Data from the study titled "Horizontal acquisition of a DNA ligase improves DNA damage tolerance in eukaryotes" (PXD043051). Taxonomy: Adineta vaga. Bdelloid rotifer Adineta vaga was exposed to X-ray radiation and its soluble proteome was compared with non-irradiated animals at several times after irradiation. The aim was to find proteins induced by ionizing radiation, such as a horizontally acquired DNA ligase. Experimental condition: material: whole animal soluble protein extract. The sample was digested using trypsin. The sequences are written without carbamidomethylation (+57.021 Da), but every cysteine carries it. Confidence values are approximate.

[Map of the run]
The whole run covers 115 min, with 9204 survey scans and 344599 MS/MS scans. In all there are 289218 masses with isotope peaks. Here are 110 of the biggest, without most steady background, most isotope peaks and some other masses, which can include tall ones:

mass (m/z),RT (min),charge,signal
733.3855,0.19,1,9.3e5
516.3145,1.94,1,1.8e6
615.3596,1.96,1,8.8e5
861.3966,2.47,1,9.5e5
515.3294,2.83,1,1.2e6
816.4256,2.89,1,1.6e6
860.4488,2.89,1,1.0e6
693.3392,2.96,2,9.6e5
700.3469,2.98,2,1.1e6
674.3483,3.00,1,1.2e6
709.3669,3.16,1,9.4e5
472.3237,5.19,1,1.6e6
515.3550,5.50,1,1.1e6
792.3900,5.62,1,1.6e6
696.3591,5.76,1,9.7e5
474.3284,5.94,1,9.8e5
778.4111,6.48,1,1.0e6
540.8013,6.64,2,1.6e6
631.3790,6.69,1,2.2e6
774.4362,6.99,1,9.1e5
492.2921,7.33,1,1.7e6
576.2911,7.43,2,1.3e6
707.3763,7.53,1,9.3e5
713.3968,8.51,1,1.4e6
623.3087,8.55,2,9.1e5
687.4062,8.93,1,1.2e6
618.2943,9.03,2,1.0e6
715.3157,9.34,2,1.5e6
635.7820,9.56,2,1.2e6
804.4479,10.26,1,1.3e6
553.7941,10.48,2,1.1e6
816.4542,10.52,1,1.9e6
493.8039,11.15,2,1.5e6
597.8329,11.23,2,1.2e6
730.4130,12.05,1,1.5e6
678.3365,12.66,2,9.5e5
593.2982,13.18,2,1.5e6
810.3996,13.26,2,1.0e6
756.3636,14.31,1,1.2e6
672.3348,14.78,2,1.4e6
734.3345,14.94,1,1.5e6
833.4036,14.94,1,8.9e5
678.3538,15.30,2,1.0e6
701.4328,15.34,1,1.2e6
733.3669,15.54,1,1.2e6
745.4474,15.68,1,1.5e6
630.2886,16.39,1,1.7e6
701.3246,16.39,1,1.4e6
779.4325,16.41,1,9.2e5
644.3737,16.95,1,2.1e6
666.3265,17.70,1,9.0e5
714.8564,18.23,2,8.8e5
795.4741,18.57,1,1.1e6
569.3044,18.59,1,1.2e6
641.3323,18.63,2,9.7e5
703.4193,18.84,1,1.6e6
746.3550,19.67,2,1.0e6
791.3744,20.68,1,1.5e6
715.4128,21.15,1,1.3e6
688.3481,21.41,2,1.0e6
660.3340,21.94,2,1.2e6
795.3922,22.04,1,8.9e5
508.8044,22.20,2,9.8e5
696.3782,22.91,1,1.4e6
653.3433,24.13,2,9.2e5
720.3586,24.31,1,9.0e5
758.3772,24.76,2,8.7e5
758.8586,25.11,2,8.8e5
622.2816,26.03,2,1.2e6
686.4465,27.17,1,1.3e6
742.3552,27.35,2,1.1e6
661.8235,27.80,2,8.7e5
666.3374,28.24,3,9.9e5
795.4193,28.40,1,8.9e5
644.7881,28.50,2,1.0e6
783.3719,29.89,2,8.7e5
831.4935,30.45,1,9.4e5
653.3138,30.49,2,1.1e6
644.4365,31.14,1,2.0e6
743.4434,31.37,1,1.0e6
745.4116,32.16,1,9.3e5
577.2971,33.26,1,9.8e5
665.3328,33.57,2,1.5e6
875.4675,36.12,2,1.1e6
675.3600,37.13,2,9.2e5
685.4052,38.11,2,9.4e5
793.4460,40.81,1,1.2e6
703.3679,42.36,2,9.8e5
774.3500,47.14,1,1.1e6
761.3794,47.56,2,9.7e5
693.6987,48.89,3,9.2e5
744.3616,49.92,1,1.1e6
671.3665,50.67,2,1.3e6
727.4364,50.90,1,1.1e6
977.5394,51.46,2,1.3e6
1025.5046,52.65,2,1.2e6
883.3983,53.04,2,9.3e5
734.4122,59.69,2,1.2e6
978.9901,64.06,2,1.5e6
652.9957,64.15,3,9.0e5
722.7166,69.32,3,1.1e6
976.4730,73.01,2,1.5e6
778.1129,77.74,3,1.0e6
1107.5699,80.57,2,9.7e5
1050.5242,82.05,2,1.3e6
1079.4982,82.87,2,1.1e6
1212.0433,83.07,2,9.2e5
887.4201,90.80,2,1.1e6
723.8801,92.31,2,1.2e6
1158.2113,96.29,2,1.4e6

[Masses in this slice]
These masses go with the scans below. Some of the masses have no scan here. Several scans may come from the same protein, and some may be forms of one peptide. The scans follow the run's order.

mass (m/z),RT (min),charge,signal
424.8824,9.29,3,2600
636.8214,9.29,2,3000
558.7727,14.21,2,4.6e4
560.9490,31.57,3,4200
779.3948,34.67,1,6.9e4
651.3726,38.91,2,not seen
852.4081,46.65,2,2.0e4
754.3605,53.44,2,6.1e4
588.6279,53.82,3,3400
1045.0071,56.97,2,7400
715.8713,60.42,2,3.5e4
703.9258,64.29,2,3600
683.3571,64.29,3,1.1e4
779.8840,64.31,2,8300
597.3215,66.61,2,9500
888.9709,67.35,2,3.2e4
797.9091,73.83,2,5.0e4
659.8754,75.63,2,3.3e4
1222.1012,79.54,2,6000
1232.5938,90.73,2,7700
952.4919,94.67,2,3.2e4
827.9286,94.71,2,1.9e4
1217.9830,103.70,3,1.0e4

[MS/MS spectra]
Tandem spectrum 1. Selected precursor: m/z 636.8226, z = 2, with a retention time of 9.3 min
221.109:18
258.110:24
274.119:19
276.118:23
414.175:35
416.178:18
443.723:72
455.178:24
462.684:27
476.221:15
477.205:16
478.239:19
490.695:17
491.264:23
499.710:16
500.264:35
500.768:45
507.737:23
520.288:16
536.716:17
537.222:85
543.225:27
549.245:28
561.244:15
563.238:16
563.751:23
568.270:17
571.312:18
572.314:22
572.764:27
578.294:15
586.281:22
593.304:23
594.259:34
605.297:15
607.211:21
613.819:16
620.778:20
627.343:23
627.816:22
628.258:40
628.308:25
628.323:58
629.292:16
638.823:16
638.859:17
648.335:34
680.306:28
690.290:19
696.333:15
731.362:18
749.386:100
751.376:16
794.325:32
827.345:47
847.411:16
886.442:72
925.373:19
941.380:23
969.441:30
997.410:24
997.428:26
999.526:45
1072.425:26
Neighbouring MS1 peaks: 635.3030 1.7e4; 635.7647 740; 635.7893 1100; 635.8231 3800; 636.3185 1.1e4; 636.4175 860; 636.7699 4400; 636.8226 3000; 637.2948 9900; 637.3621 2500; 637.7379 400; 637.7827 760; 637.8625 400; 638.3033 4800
Identified fragments:
- 749.386: y6
- 886.442: y7
- 443.723: y7++
- 999.526: y8
- 500.264: y8++
- 648.335: y5
- 628.308: precursor-NH3++
- 491.264: y8-H2O++
- 593.304: y9++
- 627.816: precursor-H2O++
- 274.119: b2
- 731.362: y6-H2O
First choice: SWLHTEESKR
Estimated probability: 99%

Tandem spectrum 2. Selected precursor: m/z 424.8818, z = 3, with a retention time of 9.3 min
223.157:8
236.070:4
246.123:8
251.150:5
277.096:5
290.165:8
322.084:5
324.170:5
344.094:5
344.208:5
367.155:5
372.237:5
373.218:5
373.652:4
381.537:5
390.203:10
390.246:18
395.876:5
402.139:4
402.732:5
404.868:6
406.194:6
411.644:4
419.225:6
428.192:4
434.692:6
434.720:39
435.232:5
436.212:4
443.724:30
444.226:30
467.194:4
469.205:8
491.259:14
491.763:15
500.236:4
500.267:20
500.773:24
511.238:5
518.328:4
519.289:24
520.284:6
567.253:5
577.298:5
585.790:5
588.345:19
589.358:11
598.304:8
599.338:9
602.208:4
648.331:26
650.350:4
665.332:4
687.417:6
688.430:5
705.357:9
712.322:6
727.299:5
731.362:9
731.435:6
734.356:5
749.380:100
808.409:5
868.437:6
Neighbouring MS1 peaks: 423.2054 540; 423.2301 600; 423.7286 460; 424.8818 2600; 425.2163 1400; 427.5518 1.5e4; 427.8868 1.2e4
Same neutral mass as scan 1, at another charge and at about the same time. Recurring here: scan 1's y5, y6, y7++ and y8++.
Identified fragments:
- 749.380: y6
- 434.720: y7-H2O++
- 444.226: y7++ isotope
- 443.724: y7++
- 648.331: y5
- 519.289: y4
- 500.773: y8++ isotope
- 500.267: y8++
- 390.246: y3
- 491.763: y8-H2O++ isotope
- 491.259: y8-H2O++
- 731.362: y6-H2O
- 246.123: a2
- 223.157: int. LH-CO
- 868.437: y7-H2O
- 372.237: y3-H2O
- 373.218: y3-NH3
- 251.150: int. LH
- 395.876: y9+++
First choice: SWLHTEESKR
Estimated probability: 99%

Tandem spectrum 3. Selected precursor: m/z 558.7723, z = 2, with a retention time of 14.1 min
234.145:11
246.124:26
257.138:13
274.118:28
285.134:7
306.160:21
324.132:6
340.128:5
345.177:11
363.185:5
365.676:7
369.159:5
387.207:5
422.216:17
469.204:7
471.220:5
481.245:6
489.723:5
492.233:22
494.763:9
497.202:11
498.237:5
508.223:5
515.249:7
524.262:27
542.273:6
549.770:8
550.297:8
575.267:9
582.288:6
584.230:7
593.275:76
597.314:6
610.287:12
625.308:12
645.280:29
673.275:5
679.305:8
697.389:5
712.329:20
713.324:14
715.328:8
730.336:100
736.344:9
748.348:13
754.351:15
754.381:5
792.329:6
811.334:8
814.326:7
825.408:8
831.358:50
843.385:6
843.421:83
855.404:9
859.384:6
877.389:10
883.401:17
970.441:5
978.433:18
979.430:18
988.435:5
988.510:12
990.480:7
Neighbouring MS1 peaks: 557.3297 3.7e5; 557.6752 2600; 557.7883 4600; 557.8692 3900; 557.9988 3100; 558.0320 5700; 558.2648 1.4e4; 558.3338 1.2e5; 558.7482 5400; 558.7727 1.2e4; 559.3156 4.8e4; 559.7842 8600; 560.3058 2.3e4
Compared with scan 2, this peptide measures about 156.09 Da lighter. Moved by the same mass, divided by the ion's charge: that scan's y5 to 492.233 (y4 here), y6 to 593.275 (y5 here), y7++ to 365.676 (y6++ here), y8++ to 422.216 (y7++ here).
Identified fragments:
- 730.336: y6
- 843.421: y7
- 593.275: y5
- 274.118: b2
- 524.262: b4
- 246.124: a2
- 492.233: y4
- 712.329: y6-H2O
- 422.216: y7++
- 883.401: b7
- 754.351: b6
- 713.324: y6-NH3
- 625.308: b5
- 345.177: y3-H2O
- 234.145: y2
- 497.202: int. HTEE
- 736.344: b6-H2O
- 855.404: a7
- 575.267: y5-H2O
- 825.408: y7-H2O
- 549.770: precursor-H2O++
- 365.676: y6++
- 515.249: y8++
- 597.314: a5
- 970.441: b8
- 363.185: y3
- 387.207: b3
First choice: SWLHTEESK
Estimated probability: 99%

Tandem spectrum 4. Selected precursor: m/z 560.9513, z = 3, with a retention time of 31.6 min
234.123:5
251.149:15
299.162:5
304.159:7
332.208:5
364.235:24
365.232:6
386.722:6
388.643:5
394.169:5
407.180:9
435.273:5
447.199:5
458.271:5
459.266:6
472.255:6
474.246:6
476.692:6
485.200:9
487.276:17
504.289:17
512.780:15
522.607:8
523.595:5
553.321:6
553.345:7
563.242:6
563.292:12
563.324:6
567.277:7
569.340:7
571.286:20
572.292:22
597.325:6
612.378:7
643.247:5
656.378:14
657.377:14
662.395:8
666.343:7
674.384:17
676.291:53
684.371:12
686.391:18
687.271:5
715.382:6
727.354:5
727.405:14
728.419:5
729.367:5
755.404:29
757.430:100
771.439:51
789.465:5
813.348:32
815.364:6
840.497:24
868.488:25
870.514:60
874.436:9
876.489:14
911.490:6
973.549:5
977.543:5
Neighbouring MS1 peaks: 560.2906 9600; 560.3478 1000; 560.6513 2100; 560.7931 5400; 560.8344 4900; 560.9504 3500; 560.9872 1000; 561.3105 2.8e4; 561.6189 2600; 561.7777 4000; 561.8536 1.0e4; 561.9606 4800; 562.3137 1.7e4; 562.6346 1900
Identified fragments:
- 676.291: y5
- 813.348: y6
- 755.404: b7
- 868.488: b8
- 840.497: a8
- 571.286: b5
- 727.405: a7
- 684.371: b6
- 407.180: y6++
- 522.607: y13+++
- 304.159: y2
- 435.273: int. LALH
First choice: DRDLALALHNEEER
Estimated probability: 90%

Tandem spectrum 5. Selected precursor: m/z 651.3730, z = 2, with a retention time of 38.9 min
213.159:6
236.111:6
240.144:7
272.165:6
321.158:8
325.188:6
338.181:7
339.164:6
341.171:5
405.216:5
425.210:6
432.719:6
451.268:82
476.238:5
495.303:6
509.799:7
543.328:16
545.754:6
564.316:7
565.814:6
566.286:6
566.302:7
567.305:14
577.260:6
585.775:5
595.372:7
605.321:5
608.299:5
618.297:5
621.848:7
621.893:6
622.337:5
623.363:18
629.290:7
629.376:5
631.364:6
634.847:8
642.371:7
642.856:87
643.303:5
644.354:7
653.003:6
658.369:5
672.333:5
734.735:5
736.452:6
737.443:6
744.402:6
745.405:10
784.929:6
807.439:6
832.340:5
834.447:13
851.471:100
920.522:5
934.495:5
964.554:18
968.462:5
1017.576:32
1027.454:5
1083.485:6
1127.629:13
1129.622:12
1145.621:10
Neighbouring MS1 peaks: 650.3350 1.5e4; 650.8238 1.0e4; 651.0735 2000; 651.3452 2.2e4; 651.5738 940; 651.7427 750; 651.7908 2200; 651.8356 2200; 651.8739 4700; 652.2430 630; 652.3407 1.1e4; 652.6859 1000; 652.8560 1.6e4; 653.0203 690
Identified fragments:
- 851.471: b7
- 642.856: precursor-NH3++
- 451.268: y3
- 1017.576: y8
- 623.363: b5
- 964.554: b8
- 1127.629: b9
- 834.447: b7-NH3
- 1145.621: y9
- 321.158: y2-NH3
- 642.371: precursor-H2O++
- 338.181: y2
- 564.316: b9++
- 595.372: a5
- 807.439: y6
- 566.286: y4
- 736.452: b6
- 495.303: b4
- 920.522: y7
First choice: RQPIQLDIYR
Estimated probability: 50%
Alternatives: RQPIQLDLYR - 50%
I/L variants: identical fragment masses.

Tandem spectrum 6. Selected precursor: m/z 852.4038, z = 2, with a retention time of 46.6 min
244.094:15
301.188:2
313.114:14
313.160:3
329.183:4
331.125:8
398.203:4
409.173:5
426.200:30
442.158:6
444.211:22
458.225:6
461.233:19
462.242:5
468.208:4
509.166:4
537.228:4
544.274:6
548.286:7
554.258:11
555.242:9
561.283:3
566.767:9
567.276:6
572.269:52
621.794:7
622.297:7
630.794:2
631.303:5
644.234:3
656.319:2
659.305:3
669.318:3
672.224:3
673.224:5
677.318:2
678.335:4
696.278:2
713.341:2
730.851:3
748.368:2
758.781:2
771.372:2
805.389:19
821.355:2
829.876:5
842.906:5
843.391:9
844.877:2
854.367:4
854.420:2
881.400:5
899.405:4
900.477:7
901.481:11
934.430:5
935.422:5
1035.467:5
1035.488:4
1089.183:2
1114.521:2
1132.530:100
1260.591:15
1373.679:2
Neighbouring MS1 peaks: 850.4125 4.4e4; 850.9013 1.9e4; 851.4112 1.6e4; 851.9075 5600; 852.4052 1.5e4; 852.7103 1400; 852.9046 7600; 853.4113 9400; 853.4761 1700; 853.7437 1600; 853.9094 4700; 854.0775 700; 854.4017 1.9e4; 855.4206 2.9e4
Identified fragments: none made
First choice: not identified

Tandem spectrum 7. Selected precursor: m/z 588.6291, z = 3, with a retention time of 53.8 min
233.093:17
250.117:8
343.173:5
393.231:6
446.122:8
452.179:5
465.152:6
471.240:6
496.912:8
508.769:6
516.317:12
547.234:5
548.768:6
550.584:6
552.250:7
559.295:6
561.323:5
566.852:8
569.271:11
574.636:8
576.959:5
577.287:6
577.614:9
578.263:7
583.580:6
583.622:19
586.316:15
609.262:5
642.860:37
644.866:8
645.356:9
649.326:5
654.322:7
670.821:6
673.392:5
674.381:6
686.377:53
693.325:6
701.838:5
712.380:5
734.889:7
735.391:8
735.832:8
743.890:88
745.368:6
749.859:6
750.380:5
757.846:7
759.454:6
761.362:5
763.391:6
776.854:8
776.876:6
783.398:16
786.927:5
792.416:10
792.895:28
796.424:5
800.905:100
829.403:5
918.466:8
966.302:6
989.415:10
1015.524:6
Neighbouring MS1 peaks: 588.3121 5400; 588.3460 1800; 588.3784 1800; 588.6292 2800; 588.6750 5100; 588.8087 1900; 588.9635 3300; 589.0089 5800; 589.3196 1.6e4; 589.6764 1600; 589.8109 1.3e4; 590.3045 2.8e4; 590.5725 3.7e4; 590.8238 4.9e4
Identified fragments:
- 800.905: y13++
- 743.890: y12++
- 686.377: y11++
- 642.860: y10++
- 586.316: y9++
- 516.317: y4
- 989.415: b8-NH3
- 645.356: y5
- 918.466: y7
- 735.391: y12-H2O++ isotope
- 250.117: a2
- 734.889: y12-H2O++
- 1015.524: y8
First choice: YNDSLRPCLEEIVR
Estimated probability: 99%

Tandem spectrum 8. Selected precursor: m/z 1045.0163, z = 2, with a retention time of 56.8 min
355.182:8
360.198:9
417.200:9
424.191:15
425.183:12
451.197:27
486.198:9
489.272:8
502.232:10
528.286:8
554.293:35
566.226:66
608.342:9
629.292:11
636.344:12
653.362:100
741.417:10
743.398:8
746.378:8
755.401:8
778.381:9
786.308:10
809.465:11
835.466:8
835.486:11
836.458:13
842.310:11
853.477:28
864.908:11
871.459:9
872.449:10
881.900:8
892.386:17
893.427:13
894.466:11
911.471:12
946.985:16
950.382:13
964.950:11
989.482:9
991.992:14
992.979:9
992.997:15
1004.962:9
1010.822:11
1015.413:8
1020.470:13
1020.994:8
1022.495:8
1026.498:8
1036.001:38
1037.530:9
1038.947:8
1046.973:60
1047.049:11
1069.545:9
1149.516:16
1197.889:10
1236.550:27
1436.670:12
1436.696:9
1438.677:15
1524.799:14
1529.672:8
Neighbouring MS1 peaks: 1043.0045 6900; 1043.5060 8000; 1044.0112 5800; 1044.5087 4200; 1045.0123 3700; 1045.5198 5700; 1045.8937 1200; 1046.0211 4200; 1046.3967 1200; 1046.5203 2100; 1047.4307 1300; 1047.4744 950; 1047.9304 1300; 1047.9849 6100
Identified fragments: none made
First choice: unidentified

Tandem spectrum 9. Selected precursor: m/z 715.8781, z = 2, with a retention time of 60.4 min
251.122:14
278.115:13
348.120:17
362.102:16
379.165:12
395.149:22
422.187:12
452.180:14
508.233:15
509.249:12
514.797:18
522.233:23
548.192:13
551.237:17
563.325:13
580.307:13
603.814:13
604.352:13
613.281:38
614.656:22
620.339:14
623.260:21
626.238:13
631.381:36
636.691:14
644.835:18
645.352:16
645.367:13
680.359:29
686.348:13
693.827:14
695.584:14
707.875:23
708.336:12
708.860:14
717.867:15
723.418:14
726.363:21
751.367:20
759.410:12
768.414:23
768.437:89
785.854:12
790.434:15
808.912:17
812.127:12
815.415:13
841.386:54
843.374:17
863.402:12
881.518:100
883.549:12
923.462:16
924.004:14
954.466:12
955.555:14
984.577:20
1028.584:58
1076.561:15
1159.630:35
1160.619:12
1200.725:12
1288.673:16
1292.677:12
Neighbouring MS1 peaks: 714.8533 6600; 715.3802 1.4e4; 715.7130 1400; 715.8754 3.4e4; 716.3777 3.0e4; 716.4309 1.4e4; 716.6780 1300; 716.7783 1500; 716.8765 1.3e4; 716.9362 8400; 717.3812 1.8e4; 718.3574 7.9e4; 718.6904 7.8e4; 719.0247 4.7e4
Identified fragments:
- 881.518: y7
- 768.437: y6
- 1028.584: y8
- 631.381: y5
- 1159.630: y9
- 680.359: y11++
- 514.797: y8++
- 644.835: y10++
- 1288.673: y10
First choice: AAEMFIHELTLR
Estimated probability: 99%

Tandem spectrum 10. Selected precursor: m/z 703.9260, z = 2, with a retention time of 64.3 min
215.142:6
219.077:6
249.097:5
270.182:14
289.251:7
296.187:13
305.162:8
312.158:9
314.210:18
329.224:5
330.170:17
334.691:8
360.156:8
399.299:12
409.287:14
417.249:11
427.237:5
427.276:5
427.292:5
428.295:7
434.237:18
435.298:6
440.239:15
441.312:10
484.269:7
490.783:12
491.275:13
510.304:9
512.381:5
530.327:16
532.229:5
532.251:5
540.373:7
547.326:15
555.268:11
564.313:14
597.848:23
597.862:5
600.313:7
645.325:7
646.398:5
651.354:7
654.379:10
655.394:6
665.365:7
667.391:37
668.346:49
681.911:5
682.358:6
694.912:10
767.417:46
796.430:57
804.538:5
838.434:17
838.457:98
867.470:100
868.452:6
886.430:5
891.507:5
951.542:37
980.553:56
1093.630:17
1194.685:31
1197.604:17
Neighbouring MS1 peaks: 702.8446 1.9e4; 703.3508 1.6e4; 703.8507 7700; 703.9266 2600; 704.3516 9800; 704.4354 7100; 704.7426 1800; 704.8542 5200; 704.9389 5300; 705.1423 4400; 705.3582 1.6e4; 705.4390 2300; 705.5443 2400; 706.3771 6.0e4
Identified fragments:
- 867.470: y7
- 796.430: y6
- 980.553: y8
- 667.391: y5
- 1194.685: y10
- 597.848: y10++
- 434.237: y7++
- 314.210: b3
- 1093.630: y9
- 530.327: y4
- 547.326: y9++
- 409.287: b4-H2O
- 399.299: a4
- 490.783: y8++
- 417.249: y3
- 654.379: y11++
- 694.912: precursor-H2O++
- 540.373: b5
- 512.381: a5
- 427.292: b4
First choice: VITLLAEHILER
Estimated probability: 99%

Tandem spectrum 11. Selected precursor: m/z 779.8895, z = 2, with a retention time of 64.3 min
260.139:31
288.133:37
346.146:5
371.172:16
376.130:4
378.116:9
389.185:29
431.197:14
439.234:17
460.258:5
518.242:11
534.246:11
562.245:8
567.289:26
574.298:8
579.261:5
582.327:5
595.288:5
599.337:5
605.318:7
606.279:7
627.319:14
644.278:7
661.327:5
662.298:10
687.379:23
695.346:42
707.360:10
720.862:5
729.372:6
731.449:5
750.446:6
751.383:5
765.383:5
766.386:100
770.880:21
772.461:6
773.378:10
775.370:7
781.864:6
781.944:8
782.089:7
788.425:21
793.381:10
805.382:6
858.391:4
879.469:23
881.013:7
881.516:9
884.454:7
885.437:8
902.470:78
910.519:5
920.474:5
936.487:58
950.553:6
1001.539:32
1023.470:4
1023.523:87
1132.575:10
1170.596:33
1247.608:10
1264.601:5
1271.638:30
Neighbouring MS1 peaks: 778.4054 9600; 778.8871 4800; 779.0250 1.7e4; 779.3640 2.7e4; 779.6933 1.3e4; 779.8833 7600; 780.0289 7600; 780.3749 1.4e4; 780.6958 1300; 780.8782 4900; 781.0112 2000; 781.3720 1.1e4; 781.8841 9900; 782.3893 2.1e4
Identified fragments:
- 766.386: y6
- 1023.523: y9
- 936.487: y8
- 695.346: y5
- 288.133: b2
- 1170.596: y10
- 260.139: a2
- 1271.638: y11
- 389.185: b3
- 567.289: y4
- 879.469: y7
- 770.880: precursor-H2O++
- 439.234: y3
- 371.172: b3-H2O
- 627.319: y11-H2O++
- 518.242: b4-H2O
- 793.381: b7
- 662.298: b6-H2O
- 775.370: b7-H2O
- 729.372: y12++
- 720.862: y12-NH3++
First choice: TWTFSGIAQQYTR
Estimated probability: 99%

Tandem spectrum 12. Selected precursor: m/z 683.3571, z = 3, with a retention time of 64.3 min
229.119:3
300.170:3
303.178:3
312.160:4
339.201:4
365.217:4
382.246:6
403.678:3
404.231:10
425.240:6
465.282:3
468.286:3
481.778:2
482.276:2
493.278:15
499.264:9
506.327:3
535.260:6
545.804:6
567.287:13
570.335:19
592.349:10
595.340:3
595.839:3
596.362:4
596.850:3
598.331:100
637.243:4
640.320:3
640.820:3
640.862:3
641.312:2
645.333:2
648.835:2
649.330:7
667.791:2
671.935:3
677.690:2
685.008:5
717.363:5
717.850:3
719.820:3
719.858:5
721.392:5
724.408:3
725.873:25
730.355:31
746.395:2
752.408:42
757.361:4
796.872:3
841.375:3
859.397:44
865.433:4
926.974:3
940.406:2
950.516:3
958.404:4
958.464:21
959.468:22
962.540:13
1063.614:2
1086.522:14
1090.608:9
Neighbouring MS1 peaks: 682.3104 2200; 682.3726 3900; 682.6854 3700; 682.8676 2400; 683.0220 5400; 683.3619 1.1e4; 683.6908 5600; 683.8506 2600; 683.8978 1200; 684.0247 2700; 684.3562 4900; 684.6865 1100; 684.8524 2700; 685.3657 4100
Identified fragments:
- 598.331: b5
- 859.397: y6
- 752.408: b7
- 730.355: y5
- 725.873: y12++
- 959.468: y7 isotope
- 958.464: y7
- 570.335: a5
- 493.278: int. PGPLQ
- 1086.522: y8
- 962.540: b9
- 567.287: y4
- 404.231: y3
- 592.349: int. PGPLQV
- 1090.608: b10
- 499.264: b4
- 535.260: y8-NH3++
- 545.804: b10++
- 425.240: b8++
- 717.363: y12-NH3++
- 365.217: int. PGPL
- 339.201: int. PLQ
- 595.839: b11++ isotope
- 640.820: y10-NH3++ isotope
- 595.340: b11++
- 229.119: int. VE
- 303.178: y2
- 841.375: y6-H2O
- 724.408: a7
- 640.320: y10-NH3++
- 482.276: b9++ isotope
- 648.835: y10++
- 481.778: b9++
- 677.690: precursor-NH3+++
First choice: DRNLVPGPLQVEYYTQR
Estimated probability: 99%

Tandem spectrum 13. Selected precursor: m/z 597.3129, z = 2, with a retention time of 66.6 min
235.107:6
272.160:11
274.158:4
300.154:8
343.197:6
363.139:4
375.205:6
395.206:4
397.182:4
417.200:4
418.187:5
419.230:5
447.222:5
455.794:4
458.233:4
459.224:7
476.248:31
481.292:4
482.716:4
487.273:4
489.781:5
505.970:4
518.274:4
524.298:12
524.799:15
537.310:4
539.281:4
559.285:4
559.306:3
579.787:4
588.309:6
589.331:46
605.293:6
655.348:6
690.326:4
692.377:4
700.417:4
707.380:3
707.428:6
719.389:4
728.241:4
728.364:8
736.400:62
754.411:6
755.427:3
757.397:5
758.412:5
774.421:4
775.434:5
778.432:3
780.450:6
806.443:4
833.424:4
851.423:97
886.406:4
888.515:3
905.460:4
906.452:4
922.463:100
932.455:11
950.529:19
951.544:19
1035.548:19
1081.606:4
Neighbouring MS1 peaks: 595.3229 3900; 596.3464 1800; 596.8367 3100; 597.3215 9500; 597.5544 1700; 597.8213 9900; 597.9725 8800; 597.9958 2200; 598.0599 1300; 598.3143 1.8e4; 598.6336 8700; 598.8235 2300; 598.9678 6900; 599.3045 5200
Identified fragments: none made
First choice: not identified

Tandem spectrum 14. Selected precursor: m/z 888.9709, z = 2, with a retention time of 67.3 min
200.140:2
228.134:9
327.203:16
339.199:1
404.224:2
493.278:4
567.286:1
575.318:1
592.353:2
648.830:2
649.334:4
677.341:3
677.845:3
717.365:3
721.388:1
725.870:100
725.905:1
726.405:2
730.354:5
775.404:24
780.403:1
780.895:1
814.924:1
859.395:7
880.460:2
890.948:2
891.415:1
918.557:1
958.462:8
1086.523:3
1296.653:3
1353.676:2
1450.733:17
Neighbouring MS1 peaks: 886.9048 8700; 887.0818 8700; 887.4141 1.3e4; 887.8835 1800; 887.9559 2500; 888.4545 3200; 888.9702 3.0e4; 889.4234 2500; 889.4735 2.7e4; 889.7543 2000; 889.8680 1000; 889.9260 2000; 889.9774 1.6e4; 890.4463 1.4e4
Against scan 12, this peptide measures about 271.12 Da lighter. The peaks in common include scan 12's y3, y4, y5, y6, y7, y8, y10++ and y12++. Moved by the same mass: that scan's b5 to 327.203 (b3 here).
Identified fragments:
- 725.870: y12++
- 775.404: y13++
- 1450.733: y12
- 327.203: b3
- 228.134: b2
- 958.462: y7
- 859.395: y6
- 730.354: y5
- 493.278: int. PGPLQ
- 677.845: y11++ isotope
- 1086.523: y8
- 717.365: y12-NH3++
- 1296.653: y10
- 677.341: y11++
- 200.140: a2
- 648.830: y10++
- 404.224: y3
- 880.460: precursor-NH3++
- 1353.676: y11
- 567.286: y4
First choice: NLVPGPLQVEYYTQR
Estimated probability: 99%

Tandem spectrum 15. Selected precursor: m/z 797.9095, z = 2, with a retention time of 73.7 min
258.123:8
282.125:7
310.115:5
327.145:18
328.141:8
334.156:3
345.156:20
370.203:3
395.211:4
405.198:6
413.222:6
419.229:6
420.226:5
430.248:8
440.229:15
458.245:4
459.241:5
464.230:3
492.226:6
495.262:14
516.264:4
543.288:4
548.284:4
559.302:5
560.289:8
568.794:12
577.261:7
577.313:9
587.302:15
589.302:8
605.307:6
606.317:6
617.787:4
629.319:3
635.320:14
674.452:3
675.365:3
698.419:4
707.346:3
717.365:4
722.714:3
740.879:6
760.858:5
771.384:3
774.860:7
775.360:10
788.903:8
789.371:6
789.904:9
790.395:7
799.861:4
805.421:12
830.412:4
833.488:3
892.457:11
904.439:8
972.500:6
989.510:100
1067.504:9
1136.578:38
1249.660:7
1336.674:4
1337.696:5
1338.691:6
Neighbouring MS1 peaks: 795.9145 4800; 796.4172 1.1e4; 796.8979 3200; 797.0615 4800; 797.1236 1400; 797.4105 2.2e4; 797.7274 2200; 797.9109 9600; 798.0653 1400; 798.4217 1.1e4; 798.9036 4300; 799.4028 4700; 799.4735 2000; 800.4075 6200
Identified fragments: none made
First choice: unassigned

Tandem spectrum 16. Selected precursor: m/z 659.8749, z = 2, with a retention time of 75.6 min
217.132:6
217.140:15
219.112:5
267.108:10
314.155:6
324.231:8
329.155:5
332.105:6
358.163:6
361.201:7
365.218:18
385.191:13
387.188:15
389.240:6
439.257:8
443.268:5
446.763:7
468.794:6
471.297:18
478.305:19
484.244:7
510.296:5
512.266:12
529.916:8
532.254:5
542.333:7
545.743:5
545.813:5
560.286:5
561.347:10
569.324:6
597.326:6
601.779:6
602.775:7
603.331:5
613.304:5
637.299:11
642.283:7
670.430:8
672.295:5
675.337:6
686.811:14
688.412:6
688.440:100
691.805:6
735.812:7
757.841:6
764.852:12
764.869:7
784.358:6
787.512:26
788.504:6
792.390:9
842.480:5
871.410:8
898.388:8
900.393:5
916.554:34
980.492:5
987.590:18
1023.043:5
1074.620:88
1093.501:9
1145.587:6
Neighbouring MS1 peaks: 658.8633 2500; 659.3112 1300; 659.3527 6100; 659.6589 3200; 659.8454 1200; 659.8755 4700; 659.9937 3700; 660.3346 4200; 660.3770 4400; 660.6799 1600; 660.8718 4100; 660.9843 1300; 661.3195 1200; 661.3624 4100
Identified fragments:
- 688.440: y6
- 1074.620: y10
- 916.554: y8
- 787.512: y7
- 478.305: y4
- 471.297: int. PILF
- 987.590: y9
- 365.218: y3
- 217.140: a2
- 387.188: int. SAEV
- 385.191: b4-H2O
- 439.257: int. EVPI
- 324.231: int. PIL
- 542.333: int. PILFA
- 314.155: b3-H2O
- 219.112: int. FA
- 613.304: b6-H2O
First choice: MISAEVPILFAK
Estimated probability: 99%

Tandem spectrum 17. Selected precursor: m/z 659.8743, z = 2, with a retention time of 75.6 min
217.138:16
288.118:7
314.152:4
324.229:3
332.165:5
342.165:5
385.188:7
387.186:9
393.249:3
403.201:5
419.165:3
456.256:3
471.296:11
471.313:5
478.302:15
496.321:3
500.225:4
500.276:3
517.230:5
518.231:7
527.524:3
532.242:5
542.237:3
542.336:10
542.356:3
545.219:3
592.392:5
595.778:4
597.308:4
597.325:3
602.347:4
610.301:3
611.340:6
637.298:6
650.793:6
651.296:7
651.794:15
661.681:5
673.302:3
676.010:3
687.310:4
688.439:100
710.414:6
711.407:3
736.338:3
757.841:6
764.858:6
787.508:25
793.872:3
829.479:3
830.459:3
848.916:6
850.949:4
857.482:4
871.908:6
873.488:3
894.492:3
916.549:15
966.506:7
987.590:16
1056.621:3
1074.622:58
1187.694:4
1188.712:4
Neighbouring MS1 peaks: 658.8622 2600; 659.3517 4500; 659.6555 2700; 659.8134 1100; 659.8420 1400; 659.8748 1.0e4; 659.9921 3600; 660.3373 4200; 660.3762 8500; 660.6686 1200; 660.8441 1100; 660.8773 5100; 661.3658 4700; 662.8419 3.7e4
Same precursor as scan 16 and at about the same time. The peaks in common include that scan's y4, y6, y7, y8, y9 and y10.
Identified fragments:
- 688.439: y6
- 1074.622: y10
- 787.508: y7
- 217.138: a2
- 987.590: y9
- 916.549: y8
- 478.302: y4
- 471.296: int. PILF
- 542.336: int. PILFA
- 387.186: int. SAEV
- 288.118: int. SAE
- 385.188: b4-H2O
- 532.242: b5
- 403.201: b4
- 332.165: b3
- 1187.694: y11
- 314.152: b3-H2O
- 1056.621: y10-H2O
- 324.229: int. PIL
First choice: MISAEVPILFAK
Estimated probability: 99%

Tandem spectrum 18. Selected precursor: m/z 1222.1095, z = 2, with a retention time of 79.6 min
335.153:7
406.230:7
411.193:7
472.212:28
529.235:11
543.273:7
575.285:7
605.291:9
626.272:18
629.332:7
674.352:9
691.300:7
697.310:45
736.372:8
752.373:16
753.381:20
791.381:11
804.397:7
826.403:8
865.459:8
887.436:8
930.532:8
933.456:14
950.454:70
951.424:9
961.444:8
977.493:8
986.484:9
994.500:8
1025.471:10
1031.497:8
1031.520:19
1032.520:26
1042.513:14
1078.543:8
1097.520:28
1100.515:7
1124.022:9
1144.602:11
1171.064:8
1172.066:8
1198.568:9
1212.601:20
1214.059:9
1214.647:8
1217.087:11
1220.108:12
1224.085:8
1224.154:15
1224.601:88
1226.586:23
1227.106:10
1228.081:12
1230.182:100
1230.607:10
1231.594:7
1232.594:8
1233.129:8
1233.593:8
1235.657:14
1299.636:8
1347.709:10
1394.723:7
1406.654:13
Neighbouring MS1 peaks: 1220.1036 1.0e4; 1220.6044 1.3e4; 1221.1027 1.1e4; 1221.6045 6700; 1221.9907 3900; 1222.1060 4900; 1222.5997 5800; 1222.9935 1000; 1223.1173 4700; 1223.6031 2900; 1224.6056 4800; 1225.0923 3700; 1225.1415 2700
Identified fragments:
- 950.454: y8
- 697.310: y5
- 1097.520: y9
- 1031.520: b9
- 626.272: y4
- 1144.602: b10
- 605.291: b5
- 1198.568: y10
- 1299.636: y11
- 804.397: b7
- 335.153: y2
First choice: LQSEFAQQVITTFPGVAYQCR
Estimated probability: 99%

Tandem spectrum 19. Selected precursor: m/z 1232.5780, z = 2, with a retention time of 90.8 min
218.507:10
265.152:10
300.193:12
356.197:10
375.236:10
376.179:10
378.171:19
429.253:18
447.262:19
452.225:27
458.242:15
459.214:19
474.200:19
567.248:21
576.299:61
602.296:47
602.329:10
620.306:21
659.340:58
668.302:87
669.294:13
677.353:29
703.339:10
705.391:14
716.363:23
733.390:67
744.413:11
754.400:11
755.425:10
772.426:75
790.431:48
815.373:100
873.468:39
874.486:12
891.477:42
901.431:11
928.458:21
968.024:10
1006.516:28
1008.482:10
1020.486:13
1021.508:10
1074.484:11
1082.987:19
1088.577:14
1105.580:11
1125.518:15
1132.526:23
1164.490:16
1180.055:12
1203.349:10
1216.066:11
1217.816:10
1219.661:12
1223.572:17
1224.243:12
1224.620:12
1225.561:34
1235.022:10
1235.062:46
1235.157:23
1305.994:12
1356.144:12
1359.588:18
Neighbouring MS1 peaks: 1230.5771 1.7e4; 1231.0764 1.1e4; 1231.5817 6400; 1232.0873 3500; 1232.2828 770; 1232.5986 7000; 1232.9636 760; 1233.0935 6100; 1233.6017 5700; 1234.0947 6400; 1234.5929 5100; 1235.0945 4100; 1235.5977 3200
Identified fragments:
- 815.373: y7
- 668.302: y6
- 772.426: b7-H2O
- 576.299: b5
- 659.340: b6-H2O
- 790.431: b7
- 891.477: b8
- 873.468: b8-H2O
- 677.353: b6
- 1006.516: b9
- 452.225: y4
- 1132.526: y20++
- 567.248: y5
- 928.458: y8
- 378.171: y3-NH3
- 1082.987: y19++
- 447.262: b4
- 429.253: b4-H2O
- 1359.588: y12
- 1223.572: precursor-H2O++
- 1180.055: y21-H2O++
- 300.193: b3
- 1074.484: y19-NH3++
- 1105.580: b10
First choice: SIVFETLTDVDNDSLFTDGYGR
Estimated probability: 99%

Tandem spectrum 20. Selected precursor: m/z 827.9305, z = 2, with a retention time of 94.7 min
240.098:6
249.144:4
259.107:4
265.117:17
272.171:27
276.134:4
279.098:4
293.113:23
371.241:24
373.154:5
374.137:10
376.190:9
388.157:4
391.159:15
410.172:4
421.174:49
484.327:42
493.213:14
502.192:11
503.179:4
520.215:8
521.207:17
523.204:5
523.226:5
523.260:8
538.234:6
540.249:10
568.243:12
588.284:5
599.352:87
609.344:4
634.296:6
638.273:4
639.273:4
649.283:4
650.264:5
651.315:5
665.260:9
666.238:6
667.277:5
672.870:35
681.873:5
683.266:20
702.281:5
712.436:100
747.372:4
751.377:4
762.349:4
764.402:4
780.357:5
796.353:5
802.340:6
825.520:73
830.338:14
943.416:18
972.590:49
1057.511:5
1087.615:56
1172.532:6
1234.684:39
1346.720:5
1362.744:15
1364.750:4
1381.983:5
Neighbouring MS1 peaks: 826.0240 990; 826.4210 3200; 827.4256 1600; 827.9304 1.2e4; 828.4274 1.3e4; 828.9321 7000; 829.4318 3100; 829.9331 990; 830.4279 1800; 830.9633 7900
Identified fragments:
- 712.436: y6
- 599.352: y5
- 825.520: y7
- 1087.615: y9
- 421.174: b3
- 972.590: y8
- 484.327: y4
- 1234.684: y10
- 672.870: y11-H2O++
- 272.171: y2
- 371.241: y3
- 293.113: b2
- 683.266: b5
- 943.416: b7
- 265.117: a2
- 391.159: int. QFD
- 1362.744: y11
- 830.338: b6
- 568.243: b4
- 540.249: a4
- 376.190: int. DFL
- 665.260: b5-H2O
- 802.340: a6
- 538.234: int. QFDF
- 666.238: b5-NH3
- 681.873: y11++
- 276.134: int. QF
- 410.172: int. FDF
First choice: YEQFDFLIDIVPR
Estimated probability: 99%

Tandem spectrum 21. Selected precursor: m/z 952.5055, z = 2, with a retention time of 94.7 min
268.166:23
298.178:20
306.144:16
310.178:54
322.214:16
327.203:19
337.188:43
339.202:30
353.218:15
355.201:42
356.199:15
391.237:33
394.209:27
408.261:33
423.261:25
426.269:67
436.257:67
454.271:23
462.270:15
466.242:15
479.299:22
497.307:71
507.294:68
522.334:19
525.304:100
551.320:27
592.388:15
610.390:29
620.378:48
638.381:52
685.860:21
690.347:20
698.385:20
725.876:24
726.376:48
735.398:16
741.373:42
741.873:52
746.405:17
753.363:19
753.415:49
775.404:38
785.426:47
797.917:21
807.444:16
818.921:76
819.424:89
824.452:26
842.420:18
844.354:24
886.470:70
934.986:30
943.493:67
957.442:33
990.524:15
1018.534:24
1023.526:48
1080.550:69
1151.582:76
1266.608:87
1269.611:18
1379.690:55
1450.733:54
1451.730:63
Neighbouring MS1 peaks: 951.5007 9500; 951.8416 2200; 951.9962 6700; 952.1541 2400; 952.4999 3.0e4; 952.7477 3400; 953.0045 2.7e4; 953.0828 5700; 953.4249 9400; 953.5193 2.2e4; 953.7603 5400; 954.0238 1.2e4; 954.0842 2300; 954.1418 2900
Identified fragments:
- 525.304: b5
- 819.424: y14++ isotope
- 1266.608: y11
- 818.921: y14++
- 1151.582: y10
- 497.307: a5
- 507.294: b5-H2O
- 943.493: precursor-H2O++
- 1379.690: y12
- 310.178: y2
- 741.873: b14++ isotope
- 638.381: b6
- 753.415: b7
- 620.378: b6-H2O
- 741.373: b14++
- 423.261: y3
- 268.166: b3
- 797.917: b15++
- 690.347: y12++
- 735.398: b7-H2O
- 462.270: y4-H2O
First choice: GPIKEIDLDRDDGGIYK
Estimated probability: 90%

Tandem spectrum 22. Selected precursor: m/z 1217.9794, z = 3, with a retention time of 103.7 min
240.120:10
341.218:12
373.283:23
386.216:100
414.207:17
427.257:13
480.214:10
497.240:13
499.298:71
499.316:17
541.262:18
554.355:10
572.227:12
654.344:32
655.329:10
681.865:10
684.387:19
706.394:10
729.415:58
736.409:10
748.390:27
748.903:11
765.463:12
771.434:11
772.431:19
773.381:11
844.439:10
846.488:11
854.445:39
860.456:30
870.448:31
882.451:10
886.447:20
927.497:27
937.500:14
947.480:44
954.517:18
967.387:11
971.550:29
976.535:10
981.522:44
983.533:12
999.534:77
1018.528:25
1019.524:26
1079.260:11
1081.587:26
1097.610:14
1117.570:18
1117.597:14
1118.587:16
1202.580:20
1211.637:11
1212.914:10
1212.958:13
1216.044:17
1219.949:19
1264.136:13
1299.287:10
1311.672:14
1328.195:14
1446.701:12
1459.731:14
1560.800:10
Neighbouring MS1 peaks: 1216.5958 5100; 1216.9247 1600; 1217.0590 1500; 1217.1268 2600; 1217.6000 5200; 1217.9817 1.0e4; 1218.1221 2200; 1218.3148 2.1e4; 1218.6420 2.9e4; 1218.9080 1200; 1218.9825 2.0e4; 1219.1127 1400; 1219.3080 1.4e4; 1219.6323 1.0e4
Identified fragments:
- 386.216: y3
- 999.534: b10
- 499.298: y4
- 729.415: y6
- 981.522: b10-H2O
- 947.480: y8
- 654.344: b7-H2O
- 860.456: y7
- 971.550: a10
- 1019.524: y9 isotope
- 1018.528: y9
- 886.447: b9
- 541.262: b6-H2O
- 1117.597: y10
- 1459.731: y13
- 497.240: int. PGLND
- 341.218: int. LVQ
- 771.434: b8
First choice: LTDAGTLVDIPGLNDLMLVQINDIVASMMVLPNR
Estimated probability: 90%

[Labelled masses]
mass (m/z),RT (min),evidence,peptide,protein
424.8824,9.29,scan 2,SWLHTEESKR,Nuclear transcription factor Y subunit gamma (A0A814CQI0)
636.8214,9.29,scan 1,SWLHTEESKR,Nuclear transcription factor Y subunit gamma (A0A814CQI0)
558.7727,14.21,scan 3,SWLHTEESK,Nuclear transcription factor Y subunit gamma (A0A814CQI0)
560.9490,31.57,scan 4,DRDLALALHNEEER,Ubiquitin carboxyl-terminal hydrolase (A0A814ARQ9)
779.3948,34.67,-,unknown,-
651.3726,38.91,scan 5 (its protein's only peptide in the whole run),RQPIQLDIYR (I or L uncertain),Glutathione synthetase (A0A816DZU9) (rests on one peptide)
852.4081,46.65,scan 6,unknown,-
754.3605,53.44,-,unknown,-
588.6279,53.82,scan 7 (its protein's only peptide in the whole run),YNDSLRPCLEEIVR,DNA/RNA-binding protein Alba-like domain-containing protein (A0A815HDN9) (rests on one peptide)
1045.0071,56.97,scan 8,unknown,-
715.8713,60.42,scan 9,AAEMFIHELTLR,a variant or close relative of Nuclear transcription factor Y subunit gamma (A0A814CQI0)
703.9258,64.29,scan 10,VITLLAEHILER,a variant or close relative of Ubiquitin carboxyl-terminal hydrolase (A0A814ARQ9)
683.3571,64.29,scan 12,DRNLVPGPLQVEYYTQR,NADH:flavin oxidoreductase/NADH oxidase N-terminal domain-containing protein (A0A819Z329)
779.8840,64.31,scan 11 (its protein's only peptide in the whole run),TWTFSGIAQQYTR,Sialidase domain-containing protein (A0A815EBW3) (rests on one peptide)
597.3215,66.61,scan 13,unknown,-
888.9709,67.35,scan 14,NLVPGPLQVEYYTQR,NADH:flavin oxidoreductase/NADH oxidase N-terminal domain-containing protein (A0A819Z329)
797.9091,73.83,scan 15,unknown,-
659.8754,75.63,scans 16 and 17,MISAEVPILFAK,Nuclear transcription factor Y subunit gamma (A0A814CQI0)
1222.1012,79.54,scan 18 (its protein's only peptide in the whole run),LQSEFAQQVITTFPGVAYQCR,"Translation factor GUF1 homolog, mitochondrial (A0A814G6T3) (rests on one peptide)"
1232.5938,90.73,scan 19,SIVFETLTDVDNDSLFTDGYGR,Ubiquitin carboxyl-terminal hydrolase (A0A814ARQ9)
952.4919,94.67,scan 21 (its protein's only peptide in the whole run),GPIKEIDLDRDDGGIYK,Doublecortin domain-containing protein (A0A818YPG1) (rests on one peptide)
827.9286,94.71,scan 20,YEQFDFLIDIVPR,Nuclear transcription factor Y subunit gamma (A0A814CQI0)
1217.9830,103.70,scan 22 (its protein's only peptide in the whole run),LTDAGTLVDIPGLNDLMLVQINDIVASMMVLPNR,Uncharacterized protein (A0A814E7C2) (rests on one peptide)

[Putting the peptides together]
- Scans 1, 2, 3, 9, 16, 17 and 20: 5 peptides of Nuclear transcription factor Y subunit gamma (EDS130_LOCUS27935, A0A814CQI0, Adineta ricciae) or of its close relatives.
- Scans 4, 10 and 19: 3 peptides of Ubiquitin carboxyl-terminal hydrolase (XAT740_LOCUS8815, A0A814ARQ9, Adineta ricciae) or of its close relatives.
- Scans 12 and 14: 2 peptides of NADH:flavin oxidoreductase/NADH oxidase N-terminal domain-containing protein (OKA104_LOCUS39309, A0A819Z329, Adineta steineri). These scans cover residues 27-43 of its 367 residues.